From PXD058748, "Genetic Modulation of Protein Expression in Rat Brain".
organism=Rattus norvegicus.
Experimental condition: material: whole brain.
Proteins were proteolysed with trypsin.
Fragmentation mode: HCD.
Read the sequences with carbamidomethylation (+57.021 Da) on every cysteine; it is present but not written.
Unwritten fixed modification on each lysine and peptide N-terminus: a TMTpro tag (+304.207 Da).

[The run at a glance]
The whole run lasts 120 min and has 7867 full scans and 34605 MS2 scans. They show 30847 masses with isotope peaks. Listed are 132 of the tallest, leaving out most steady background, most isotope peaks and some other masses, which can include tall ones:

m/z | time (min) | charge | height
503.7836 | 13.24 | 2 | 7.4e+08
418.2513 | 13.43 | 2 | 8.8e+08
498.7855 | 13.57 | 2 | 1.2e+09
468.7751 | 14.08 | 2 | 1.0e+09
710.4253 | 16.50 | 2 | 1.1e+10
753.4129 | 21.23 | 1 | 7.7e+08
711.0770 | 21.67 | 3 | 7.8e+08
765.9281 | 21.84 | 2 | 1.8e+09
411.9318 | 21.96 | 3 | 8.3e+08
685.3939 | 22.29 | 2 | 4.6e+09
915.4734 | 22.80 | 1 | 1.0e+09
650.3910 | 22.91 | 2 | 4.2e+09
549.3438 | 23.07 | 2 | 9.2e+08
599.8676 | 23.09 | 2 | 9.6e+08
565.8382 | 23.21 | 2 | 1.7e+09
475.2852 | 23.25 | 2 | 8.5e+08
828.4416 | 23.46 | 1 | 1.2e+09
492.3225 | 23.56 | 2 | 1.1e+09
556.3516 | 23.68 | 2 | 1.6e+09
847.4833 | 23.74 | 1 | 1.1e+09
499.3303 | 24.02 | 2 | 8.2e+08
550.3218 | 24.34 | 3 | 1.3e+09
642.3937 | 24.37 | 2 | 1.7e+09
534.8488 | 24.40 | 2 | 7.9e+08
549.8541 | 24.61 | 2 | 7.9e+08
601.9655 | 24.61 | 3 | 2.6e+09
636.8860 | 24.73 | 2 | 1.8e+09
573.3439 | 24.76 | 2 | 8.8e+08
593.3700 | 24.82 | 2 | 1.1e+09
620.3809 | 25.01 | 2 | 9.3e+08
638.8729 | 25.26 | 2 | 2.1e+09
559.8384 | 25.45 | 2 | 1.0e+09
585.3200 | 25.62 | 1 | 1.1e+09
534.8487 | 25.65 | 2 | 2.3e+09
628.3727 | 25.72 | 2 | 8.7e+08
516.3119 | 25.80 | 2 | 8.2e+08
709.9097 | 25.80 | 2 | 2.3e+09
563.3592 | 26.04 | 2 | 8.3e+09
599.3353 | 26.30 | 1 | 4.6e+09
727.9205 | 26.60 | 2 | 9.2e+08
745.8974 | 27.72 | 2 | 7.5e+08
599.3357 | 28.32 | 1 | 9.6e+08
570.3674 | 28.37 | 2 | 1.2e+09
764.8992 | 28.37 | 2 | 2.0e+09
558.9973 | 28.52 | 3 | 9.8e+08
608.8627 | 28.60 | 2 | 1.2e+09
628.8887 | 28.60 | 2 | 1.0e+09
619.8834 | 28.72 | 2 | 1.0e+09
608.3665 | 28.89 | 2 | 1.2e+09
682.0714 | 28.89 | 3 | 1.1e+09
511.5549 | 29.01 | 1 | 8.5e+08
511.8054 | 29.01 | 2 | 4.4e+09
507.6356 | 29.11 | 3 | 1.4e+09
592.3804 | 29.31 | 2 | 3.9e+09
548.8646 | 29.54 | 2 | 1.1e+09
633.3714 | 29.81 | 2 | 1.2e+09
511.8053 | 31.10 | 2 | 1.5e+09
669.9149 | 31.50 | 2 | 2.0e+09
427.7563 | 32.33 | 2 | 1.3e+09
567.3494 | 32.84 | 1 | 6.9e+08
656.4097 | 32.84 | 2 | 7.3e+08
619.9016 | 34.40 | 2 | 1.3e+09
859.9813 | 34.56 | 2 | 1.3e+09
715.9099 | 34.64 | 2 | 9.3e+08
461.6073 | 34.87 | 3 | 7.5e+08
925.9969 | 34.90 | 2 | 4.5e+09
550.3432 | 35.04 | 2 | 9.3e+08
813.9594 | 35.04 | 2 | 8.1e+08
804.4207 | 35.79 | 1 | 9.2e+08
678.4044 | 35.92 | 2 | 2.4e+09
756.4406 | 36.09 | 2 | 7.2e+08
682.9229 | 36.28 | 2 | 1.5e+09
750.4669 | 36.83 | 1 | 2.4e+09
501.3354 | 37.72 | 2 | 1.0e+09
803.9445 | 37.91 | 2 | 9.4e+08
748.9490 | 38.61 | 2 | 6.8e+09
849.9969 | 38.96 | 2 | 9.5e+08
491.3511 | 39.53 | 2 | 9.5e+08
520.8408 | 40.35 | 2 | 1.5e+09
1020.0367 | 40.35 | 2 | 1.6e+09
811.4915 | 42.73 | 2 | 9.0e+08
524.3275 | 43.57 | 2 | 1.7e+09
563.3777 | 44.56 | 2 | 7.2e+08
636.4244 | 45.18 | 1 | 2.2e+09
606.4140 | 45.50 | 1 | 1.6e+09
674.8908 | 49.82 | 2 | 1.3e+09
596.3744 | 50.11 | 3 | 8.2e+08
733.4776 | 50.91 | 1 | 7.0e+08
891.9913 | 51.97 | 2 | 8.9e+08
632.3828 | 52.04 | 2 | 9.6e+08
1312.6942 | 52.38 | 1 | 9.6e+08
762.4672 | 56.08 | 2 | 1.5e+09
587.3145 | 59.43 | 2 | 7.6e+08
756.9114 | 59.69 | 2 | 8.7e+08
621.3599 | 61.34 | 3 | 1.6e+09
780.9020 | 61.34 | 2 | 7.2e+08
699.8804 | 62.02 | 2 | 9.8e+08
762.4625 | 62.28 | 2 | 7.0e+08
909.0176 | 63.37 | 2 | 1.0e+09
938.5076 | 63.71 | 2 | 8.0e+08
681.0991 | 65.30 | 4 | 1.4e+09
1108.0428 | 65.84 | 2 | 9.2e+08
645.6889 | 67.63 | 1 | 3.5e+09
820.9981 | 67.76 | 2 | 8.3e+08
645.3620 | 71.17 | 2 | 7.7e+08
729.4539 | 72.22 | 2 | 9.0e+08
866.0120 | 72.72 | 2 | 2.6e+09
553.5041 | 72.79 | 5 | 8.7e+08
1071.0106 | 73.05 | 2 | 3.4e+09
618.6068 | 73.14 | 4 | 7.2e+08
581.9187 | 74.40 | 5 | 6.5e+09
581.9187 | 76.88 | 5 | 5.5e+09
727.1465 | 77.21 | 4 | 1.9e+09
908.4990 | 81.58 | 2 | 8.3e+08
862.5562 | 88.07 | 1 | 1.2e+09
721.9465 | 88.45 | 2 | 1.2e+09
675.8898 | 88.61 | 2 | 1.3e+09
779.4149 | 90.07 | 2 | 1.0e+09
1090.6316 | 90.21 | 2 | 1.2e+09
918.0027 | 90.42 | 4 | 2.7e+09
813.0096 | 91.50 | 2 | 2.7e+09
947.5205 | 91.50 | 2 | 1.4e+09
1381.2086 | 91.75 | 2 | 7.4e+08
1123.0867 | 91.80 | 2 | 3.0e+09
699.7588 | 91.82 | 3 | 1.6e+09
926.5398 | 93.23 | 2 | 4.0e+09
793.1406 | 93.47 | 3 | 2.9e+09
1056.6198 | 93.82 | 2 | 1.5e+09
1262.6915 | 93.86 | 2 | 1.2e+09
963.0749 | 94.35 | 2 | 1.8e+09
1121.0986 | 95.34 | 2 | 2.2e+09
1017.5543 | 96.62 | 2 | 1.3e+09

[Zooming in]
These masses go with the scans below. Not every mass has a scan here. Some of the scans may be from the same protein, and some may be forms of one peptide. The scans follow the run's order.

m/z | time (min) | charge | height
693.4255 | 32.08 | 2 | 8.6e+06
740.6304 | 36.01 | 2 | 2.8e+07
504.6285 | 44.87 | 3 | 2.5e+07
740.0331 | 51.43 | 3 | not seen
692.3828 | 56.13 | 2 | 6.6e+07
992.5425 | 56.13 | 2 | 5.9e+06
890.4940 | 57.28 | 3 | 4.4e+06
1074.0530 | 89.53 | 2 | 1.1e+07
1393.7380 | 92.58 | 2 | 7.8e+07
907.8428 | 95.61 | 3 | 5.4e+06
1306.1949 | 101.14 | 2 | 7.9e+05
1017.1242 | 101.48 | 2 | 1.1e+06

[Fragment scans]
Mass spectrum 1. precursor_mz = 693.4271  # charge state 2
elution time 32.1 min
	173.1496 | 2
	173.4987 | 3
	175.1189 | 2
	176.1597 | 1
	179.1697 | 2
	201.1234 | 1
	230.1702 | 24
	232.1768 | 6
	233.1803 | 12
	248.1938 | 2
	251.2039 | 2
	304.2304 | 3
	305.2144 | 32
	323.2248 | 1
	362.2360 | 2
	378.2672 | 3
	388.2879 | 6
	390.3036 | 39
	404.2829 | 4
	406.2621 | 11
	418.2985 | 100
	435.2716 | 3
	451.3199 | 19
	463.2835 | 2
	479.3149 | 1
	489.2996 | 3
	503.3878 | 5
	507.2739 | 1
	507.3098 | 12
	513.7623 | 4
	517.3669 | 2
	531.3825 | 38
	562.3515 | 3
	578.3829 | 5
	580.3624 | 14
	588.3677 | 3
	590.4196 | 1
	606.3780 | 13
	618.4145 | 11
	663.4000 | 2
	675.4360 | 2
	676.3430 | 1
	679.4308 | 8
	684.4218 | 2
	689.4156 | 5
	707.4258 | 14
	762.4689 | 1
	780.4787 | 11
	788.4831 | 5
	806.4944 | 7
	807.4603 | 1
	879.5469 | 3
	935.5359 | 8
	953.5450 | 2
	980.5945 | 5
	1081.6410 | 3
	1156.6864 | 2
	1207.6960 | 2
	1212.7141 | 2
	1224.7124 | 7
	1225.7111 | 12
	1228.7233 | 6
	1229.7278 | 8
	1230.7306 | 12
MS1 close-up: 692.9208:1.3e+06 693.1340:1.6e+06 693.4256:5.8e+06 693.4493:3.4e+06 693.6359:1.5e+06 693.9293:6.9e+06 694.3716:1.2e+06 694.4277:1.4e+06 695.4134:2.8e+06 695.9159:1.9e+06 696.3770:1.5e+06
Suggested sequence: TTVTVEK
Confidence: fairly high
Annotated peaks:
ion	m/z
tag ion	305.2144
a1	378.2672
b1	406.2621
y1	451.3199
a2	479.3149
b2-H2O	489.2996
b2	507.3098
y2-H2O	562.3515
a3	578.3829
y2	580.3624
b3-H2O	588.3677
b3	606.3780
y3	679.4308
parent-H2O++	684.4218
b4-H2O	689.4156
b4	707.4258
y4-H2O	762.4689
y4	780.4787
b5-H2O	788.4831
b5	806.4944
y5	879.5469
b6	935.5359
y6	980.5945

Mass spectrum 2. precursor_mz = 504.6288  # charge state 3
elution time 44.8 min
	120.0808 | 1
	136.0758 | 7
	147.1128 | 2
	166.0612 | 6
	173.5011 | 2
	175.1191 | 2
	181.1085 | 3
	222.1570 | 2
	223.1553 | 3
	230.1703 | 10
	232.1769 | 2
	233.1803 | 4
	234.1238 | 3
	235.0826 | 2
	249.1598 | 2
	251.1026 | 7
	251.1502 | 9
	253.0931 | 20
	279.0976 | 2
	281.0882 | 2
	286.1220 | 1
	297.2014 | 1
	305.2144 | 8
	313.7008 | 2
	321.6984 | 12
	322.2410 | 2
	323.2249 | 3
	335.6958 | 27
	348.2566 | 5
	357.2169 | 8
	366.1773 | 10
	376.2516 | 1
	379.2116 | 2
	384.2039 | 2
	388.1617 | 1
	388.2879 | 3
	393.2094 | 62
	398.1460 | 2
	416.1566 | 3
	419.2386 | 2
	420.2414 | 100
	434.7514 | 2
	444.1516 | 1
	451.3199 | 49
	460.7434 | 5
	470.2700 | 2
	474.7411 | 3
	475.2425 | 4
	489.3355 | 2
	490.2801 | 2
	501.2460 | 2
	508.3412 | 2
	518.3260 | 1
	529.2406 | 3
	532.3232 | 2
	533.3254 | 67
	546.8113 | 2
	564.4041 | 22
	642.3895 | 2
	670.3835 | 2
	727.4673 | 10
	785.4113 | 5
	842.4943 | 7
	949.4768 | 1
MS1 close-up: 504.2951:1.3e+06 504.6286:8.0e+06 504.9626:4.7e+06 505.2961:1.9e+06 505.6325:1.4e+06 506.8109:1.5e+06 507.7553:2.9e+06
Suggested sequence: DIHDYIK
Confidence: high
Annotated peaks:
ion	m/z
immonium Y	136.0758
int. IH-CO	223.1553
int. DY-CO	251.1026
int. IH	251.1502
int. HD	253.0931
int. DY	279.0976
tag ion	305.2144
b3++	335.6958
int. IHD	366.1773
b4-H2O++	384.2039
b4++	393.2094
int. HDY	416.1566
b1	420.2414
y1	451.3199
b5++	474.7411
y5++	490.2801
int. IHDY	529.2406
b2	533.3254
y2	564.4041
a3	642.3895
b3	670.3835
y3	727.4673
b4	785.4113
y4	842.4943

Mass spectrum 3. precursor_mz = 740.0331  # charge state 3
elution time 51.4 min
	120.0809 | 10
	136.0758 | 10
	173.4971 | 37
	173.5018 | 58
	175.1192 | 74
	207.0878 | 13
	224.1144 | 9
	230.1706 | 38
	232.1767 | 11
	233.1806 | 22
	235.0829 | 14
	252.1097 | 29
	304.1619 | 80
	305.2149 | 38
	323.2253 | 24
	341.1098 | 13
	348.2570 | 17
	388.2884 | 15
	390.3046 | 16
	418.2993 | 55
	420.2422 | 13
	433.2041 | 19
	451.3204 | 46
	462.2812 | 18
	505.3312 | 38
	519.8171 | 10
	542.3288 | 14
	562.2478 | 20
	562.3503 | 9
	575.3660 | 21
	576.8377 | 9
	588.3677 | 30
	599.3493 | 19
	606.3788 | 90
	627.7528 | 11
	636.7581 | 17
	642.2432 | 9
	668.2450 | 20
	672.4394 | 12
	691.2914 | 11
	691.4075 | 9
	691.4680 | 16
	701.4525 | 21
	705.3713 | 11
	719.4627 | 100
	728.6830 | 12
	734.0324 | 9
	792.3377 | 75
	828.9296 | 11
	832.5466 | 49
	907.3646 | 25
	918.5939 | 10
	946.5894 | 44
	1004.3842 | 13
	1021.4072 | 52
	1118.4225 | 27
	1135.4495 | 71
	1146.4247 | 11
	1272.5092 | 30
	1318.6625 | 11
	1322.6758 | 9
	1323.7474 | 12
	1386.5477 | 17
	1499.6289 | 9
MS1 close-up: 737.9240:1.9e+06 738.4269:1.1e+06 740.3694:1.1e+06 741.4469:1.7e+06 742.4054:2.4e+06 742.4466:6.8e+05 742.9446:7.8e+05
Suggested sequence: LSTLLNHNNDTEEEER
Confidence: high
Annotated peaks:
ion	m/z
y1	175.1192
int. NH-CO	224.1144
int. NH	252.1097
y2	304.1619
tag ion	305.2149
a1	390.3046
b1	418.2993
y3	433.2041
b2	505.3312
b7++	542.3288
y4	562.2478
b3-H2O	588.3677
b8++	599.3493
b3	606.3788
y10-H2O++	627.7528
y10++	636.7581
y5	691.2914
a4	691.4680
b4-H2O	701.4525
b10-NH3++	705.3713
b4	719.4627
parent-H2O+++	734.0324
y6	792.3377
b12++	828.9296
b5	832.5466
y7	907.3646
a6	918.5939
b6	946.5894
y8-NH3	1004.3842
y8	1021.4072
y9-NH3	1118.4225
y9	1135.4495
y10	1272.5092
y11	1386.5477
y12	1499.6289

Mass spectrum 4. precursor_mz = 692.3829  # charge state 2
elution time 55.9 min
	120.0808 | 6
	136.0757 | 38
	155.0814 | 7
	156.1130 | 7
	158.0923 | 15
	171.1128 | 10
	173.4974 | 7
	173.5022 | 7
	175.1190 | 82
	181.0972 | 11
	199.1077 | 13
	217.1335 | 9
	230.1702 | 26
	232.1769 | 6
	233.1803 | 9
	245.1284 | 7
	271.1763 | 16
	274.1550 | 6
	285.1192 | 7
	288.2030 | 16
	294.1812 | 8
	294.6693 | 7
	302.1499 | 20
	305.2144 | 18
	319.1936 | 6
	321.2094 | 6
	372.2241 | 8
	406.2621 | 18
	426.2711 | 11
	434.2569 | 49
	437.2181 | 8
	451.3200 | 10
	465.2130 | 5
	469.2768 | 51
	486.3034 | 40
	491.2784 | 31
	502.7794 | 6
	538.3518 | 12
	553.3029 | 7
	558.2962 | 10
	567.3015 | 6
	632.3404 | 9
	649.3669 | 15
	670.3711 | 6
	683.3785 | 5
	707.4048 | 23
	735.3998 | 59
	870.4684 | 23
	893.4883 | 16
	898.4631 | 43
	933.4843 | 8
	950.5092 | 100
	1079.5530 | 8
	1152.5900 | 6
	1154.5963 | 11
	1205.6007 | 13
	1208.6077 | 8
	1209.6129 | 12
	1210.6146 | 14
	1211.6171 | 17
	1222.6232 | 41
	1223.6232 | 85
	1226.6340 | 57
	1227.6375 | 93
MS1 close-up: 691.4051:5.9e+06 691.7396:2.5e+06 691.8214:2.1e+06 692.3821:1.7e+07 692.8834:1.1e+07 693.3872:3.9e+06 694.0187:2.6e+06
Suggested sequence: EGPFYPTLR
Confidence: high
Annotated peaks:
ion	m/z
immonium F	120.0808
immonium Y	136.0757
int. GP	155.0814
y1-NH3	158.0923
int. PT-CO	171.1128
y1	175.1190
int. PT-H2O	181.0972
int. PT	199.1077
int. PF-CO	217.1335
int. PF	245.1284
y2-NH3	271.1763
y2	288.2030
int. GPF	302.1499
tag ion	305.2144
y3-NH3	372.2241
a1	406.2621
b1	434.2569
int. GPFY	465.2130
y4-NH3	469.2768
y4	486.3034
b2	491.2784
y5-NH3	632.3404
y5	649.3669
parent-H2O++	683.3785
a4	707.4048
b4	735.3998
a5	870.4684
y7	893.4883
b5	898.4631
y8-NH3	933.4843
y8	950.5092

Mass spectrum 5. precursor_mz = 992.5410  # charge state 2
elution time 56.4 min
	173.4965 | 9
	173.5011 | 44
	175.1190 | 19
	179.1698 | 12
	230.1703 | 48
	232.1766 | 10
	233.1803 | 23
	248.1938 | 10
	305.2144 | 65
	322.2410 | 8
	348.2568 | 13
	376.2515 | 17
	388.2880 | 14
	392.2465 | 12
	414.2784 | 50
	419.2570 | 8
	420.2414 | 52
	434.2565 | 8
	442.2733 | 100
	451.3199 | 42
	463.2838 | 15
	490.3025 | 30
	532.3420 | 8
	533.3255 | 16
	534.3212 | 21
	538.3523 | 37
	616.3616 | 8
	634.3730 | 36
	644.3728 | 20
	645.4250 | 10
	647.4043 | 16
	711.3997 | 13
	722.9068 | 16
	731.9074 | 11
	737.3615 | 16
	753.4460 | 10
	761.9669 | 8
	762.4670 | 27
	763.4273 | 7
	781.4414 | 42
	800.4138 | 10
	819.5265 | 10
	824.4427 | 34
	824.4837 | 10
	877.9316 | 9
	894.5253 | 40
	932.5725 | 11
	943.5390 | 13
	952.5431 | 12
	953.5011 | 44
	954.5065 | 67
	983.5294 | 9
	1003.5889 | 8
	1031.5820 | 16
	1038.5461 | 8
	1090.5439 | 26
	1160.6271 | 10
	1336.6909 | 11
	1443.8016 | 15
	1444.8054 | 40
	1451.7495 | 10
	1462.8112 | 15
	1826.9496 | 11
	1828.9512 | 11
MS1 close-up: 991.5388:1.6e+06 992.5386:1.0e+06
Suggested sequence: DLTFLHEGNDSK
Confidence: fairly high
Annotated peaks:
ion	m/z
tag ion	305.2144
a1	392.2465
b1	420.2414
y1	451.3199
b2	533.3255
y2	538.3523
b3-H2O	616.3616
b3	634.3730
a4	753.4460
b4-H2O	763.4273
b4	781.4414
y5	824.4427
b5	894.5253
parent-H2O++	983.5294
a6	1003.5889
b6	1031.5820
y7	1090.5439
b7	1160.6271
y10	1451.7495

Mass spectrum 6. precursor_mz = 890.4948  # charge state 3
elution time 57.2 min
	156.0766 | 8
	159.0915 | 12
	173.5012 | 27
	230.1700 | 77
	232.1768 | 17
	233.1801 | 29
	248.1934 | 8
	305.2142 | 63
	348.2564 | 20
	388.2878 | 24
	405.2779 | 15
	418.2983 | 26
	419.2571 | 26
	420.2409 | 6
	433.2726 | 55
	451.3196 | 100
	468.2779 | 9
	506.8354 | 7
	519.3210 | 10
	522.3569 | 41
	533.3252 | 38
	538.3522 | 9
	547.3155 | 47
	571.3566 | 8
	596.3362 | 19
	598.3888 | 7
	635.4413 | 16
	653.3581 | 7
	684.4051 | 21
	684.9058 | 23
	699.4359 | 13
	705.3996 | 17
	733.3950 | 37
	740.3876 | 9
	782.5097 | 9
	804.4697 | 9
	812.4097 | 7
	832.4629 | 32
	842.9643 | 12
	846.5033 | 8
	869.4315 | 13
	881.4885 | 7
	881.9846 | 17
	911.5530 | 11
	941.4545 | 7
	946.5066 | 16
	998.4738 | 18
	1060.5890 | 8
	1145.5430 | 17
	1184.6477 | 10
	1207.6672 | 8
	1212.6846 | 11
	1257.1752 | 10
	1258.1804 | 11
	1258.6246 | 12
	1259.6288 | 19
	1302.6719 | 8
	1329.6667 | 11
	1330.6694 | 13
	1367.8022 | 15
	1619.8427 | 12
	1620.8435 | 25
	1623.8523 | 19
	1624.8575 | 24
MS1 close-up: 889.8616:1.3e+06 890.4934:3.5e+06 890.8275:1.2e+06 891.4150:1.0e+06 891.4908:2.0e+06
Suggested sequence: NQWVNLNEPEEEKK
Confidence: high
Annotated peaks:
ion	m/z
immonium W	159.0915
tag ion	305.2142
b1	419.2571
y1	451.3196
y3++	506.8354
a2	519.3210
b2	547.3155
y4++	571.3566
y6++	684.4051
y6++ 13C	684.9058
a3	705.3996
b3	733.3950
a4	804.4697
b4	832.4629
b5	946.5066
b8	1302.6719
y6	1367.8022

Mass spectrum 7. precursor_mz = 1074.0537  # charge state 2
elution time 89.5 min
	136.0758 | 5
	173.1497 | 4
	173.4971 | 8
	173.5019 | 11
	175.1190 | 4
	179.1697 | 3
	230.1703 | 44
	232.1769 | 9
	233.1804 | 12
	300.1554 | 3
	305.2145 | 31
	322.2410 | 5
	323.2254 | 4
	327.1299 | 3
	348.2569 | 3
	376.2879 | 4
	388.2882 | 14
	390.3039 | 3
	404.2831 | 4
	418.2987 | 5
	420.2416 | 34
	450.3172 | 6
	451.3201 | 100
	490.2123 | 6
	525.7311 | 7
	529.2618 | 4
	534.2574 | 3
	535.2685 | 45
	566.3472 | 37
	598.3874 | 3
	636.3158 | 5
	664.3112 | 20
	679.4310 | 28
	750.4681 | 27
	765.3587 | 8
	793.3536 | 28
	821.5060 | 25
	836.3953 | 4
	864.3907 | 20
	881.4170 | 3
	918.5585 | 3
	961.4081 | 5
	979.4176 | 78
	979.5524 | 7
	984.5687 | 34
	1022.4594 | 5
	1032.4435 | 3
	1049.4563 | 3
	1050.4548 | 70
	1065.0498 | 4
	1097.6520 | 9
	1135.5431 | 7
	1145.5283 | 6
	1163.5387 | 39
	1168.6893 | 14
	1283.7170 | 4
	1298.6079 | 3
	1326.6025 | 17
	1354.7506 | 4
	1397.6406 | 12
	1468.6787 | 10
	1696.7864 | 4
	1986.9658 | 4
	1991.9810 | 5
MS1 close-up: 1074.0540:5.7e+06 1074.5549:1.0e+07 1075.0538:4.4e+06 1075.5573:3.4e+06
Suggested sequence: DDEEADAIYAALDK
Confidence: high
Annotated peaks:
ion	m/z
immonium Y	136.0758
int. DAI	300.1554
tag ion	305.2145
b1	420.2416
y1	451.3201
b2	535.2685
y2	566.3472
a3	636.3158
b3	664.3112
y3	679.4310
y4	750.4681
a4	765.3587
b4	793.3536
y5	821.5060
a5	836.3953
b5	864.3907
b6-H2O	961.4081
b6	979.4176
y6	984.5687
a7	1022.4594
b7-H2O	1032.4435
b7	1050.4548
parent-H2O++	1065.0498
y7	1097.6520
a8	1135.5431
b8-H2O	1145.5283
b8	1163.5387
y8	1168.6893
y9	1283.7170
a9	1298.6079
b9	1326.6025
y10	1354.7506
b10	1397.6406
b11	1468.6787
b13	1696.7864

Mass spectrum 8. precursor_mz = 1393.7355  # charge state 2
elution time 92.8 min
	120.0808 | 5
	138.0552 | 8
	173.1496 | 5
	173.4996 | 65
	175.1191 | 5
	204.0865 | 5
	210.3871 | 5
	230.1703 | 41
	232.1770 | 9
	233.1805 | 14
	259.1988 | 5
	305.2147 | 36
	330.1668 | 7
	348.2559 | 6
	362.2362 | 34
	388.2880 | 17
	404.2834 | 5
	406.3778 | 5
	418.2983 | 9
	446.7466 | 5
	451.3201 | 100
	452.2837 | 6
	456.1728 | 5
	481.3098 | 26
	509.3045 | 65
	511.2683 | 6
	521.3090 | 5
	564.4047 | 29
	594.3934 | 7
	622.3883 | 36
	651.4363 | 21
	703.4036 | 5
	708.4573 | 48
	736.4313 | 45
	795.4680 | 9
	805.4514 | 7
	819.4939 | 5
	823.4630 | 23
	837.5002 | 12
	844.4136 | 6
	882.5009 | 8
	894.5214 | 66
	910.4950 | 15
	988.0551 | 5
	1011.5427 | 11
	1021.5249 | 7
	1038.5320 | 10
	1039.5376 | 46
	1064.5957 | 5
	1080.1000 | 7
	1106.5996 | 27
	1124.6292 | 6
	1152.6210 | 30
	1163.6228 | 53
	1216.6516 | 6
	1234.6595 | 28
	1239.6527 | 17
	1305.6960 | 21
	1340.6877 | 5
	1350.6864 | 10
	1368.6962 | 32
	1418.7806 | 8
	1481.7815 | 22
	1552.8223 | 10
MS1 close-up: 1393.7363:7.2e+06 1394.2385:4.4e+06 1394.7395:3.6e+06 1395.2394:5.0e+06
Suggested sequence: GFLNSSELSELAAGPDGEGSLK
Confidence: high
Annotated peaks:
ion	m/z
immonium F	120.0808
tag ion	305.2147
int. SEL	330.1668
b1	362.2362
y1	451.3201
int. PDGEG	456.1728
a2	481.3098
b2	509.3045
y2	564.4047
a3	594.3934
b3	622.3883
y3	651.4363
y4	708.4573
b4	736.4313
a5	795.4680
b5-H2O	805.4514
y5-H2O	819.4939
b5	823.4630
y5	837.5002
a6	882.5009
y6	894.5214
b6	910.4950
a7	1011.5427
b7-H2O	1021.5249
b7	1039.5376
y8	1106.5996
a8	1124.6292
b8	1152.6210
y9	1163.6228
y10-H2O	1216.6516
y10	1234.6595
b9	1239.6527
y11	1305.6960
b10-H2O	1350.6864
b10	1368.6962
y12	1418.7806
b11	1481.7815
b12	1552.8223

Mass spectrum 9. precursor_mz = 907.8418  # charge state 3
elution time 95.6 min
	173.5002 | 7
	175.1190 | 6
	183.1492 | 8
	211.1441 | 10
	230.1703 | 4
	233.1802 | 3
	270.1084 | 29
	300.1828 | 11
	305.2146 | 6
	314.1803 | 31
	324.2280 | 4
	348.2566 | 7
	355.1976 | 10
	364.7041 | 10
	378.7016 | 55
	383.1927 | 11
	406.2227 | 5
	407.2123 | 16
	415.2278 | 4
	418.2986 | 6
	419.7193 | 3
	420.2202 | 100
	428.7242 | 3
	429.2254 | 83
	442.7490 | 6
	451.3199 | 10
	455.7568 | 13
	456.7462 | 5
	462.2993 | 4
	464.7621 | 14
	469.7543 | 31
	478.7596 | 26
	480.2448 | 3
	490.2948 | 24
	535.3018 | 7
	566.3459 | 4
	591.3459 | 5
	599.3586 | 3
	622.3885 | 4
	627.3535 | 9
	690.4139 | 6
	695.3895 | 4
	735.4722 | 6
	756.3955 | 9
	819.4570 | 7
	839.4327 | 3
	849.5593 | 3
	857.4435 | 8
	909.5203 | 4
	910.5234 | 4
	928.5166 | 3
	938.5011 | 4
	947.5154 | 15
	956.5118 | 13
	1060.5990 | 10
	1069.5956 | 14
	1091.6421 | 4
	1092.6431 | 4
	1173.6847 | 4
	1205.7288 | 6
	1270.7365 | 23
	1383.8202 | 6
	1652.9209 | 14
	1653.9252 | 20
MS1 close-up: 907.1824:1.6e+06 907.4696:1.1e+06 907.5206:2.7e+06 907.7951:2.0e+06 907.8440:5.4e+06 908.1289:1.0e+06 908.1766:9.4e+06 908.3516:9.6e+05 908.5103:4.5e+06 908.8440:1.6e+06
Suggested sequence: GQHETVIPGDLPLIQEVTTTLR
Confidence: high
Annotated peaks:
ion	m/z
y1	175.1190
int. IP-CO	183.1492
int. IP	211.1441
int. PGD	270.1084
tag ion	305.2146
b3++	314.1803
int. LPL	324.2280
b4++	378.7016
int. IPGD	383.1927
b5-H2O++	420.2202
b5++	429.2254
a2	462.2993
b6-H2O++	469.7543
b6++	478.7596
int. PGDLP	480.2448
b2	490.2948
b7++	535.3018
y5	591.3459
a3	599.3586
b3	627.3535
y6	690.4139
b4	756.3955
y7	819.4570
b5-H2O	839.4327
b5	857.4435
a6	928.5166
b6-H2O	938.5011
y8	947.5154
b6	956.5118
y9	1060.5990
b7	1069.5956
y10	1173.6847
y11	1270.7365
y12	1383.8202
y15	1652.9209
y15 13C	1653.9252

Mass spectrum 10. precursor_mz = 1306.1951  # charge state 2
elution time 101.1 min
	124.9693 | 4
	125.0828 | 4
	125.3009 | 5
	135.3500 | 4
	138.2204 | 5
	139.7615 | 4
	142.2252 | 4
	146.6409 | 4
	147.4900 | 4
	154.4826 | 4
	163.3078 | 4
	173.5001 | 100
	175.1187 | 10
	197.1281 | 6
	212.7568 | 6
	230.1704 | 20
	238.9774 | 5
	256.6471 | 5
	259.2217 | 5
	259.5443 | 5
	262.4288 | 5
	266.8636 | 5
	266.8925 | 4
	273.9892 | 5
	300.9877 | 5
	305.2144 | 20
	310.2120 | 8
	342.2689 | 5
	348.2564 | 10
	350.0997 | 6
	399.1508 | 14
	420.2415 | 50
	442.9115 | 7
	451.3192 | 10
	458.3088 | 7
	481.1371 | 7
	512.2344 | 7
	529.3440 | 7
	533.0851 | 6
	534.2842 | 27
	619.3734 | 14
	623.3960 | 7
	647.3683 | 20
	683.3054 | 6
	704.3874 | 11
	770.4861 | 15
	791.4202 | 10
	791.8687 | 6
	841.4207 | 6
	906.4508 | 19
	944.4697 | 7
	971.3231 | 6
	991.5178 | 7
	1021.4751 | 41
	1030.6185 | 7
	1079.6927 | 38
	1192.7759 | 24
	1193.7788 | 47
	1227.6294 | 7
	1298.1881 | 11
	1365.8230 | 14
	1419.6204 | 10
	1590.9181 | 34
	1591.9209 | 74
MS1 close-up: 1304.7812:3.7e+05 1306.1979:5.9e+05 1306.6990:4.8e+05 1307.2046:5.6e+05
Suggested sequence: DNLGSDDPEGDIPVLLQAVLAR
Confidence: high
Annotated peaks:
ion	m/z
y1	175.1187
tag ion	305.2144
int. IPV	310.2120
int. DPEG	399.1508
b1	420.2415
y4	458.3088
int. PEGDI	512.2344
y5	529.3440
b2	534.2842
a3	619.3734
b3	647.3683
b4	704.3874
y7	770.4861
b5	791.4202
b6	906.4508
b7	1021.4751
y10	1079.6927
y11	1192.7759
b11	1419.6204
y15	1590.9181

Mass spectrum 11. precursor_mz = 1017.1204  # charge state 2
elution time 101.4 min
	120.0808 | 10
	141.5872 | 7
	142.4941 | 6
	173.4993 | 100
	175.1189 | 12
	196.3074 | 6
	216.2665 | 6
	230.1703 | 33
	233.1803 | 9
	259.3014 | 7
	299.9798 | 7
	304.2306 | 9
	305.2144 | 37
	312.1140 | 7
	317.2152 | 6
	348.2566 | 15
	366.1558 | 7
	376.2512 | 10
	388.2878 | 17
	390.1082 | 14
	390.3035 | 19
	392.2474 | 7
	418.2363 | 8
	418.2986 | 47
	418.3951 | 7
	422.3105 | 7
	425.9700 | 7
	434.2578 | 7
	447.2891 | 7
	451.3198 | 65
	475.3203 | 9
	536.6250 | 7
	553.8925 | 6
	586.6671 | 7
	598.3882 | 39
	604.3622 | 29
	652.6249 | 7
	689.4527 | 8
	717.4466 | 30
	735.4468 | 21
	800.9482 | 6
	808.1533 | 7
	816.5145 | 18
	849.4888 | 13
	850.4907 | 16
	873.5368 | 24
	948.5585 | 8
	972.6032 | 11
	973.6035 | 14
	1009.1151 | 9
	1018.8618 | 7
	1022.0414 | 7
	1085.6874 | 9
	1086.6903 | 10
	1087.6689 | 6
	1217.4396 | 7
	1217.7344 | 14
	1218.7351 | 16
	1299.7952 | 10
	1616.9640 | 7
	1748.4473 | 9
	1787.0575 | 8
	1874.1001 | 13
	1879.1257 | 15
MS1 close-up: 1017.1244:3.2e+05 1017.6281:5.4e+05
Suggested sequence: IGELVGVLVNHFK
Confidence: high
Annotated peaks:
ion	m/z
immonium F	120.0808
tag ion	305.2144
a1	390.3035
b1	418.2986
y1	451.3198
b2	475.3203
y2	598.3882
b3	604.3622
a4	689.4527
b4	717.4466
y3	735.4468
b5	816.5145
y4	849.4888
b6	873.5368
y5	948.5585
b7	972.6032
b7 13C	973.6035
b8	1085.6874
b8 13C	1086.6903
y8	1217.7344
y8 13C	1218.7351

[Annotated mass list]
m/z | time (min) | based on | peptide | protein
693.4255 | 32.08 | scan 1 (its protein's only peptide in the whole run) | TTVTVEK | C2cd5 (rests on one peptide)
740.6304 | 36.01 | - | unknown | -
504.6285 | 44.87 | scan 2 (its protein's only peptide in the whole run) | DIHDYIK | Unc13c (rests on one peptide)
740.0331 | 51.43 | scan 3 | LSTLLNHNNDTEEEER | Nipbl
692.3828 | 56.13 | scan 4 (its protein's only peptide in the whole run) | EGPFYPTLR | Mcts1 (rests on one peptide)
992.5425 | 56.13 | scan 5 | DLTFLHEGNDSK | Rapgef2
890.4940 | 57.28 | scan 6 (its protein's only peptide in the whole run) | NQWVNLNEPEEEKK | Sec16a (rests on one peptide)
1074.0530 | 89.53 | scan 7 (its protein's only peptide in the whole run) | DDEEADAIYAALDK | Prpf6 (rests on one peptide)
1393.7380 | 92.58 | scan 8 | GFLNSSELSELAAGPDGEGSLK | Tsfm
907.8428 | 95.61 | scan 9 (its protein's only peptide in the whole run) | GQHETVIPGDLPLIQEVTTTLR | Dock1 (rests on one peptide)
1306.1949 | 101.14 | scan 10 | DNLGSDDPEGDIPVLLQAVLAR | Nipbl
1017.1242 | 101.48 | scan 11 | IGELVGVLVNHFK | Myo1d

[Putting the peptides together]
- Scans 3 and 10: 2 peptides of Nipped-B protein (Nipbl, A0A0G2K0J4). These scans cover residues 81-102 and 1273-1288 of its 2798 residues.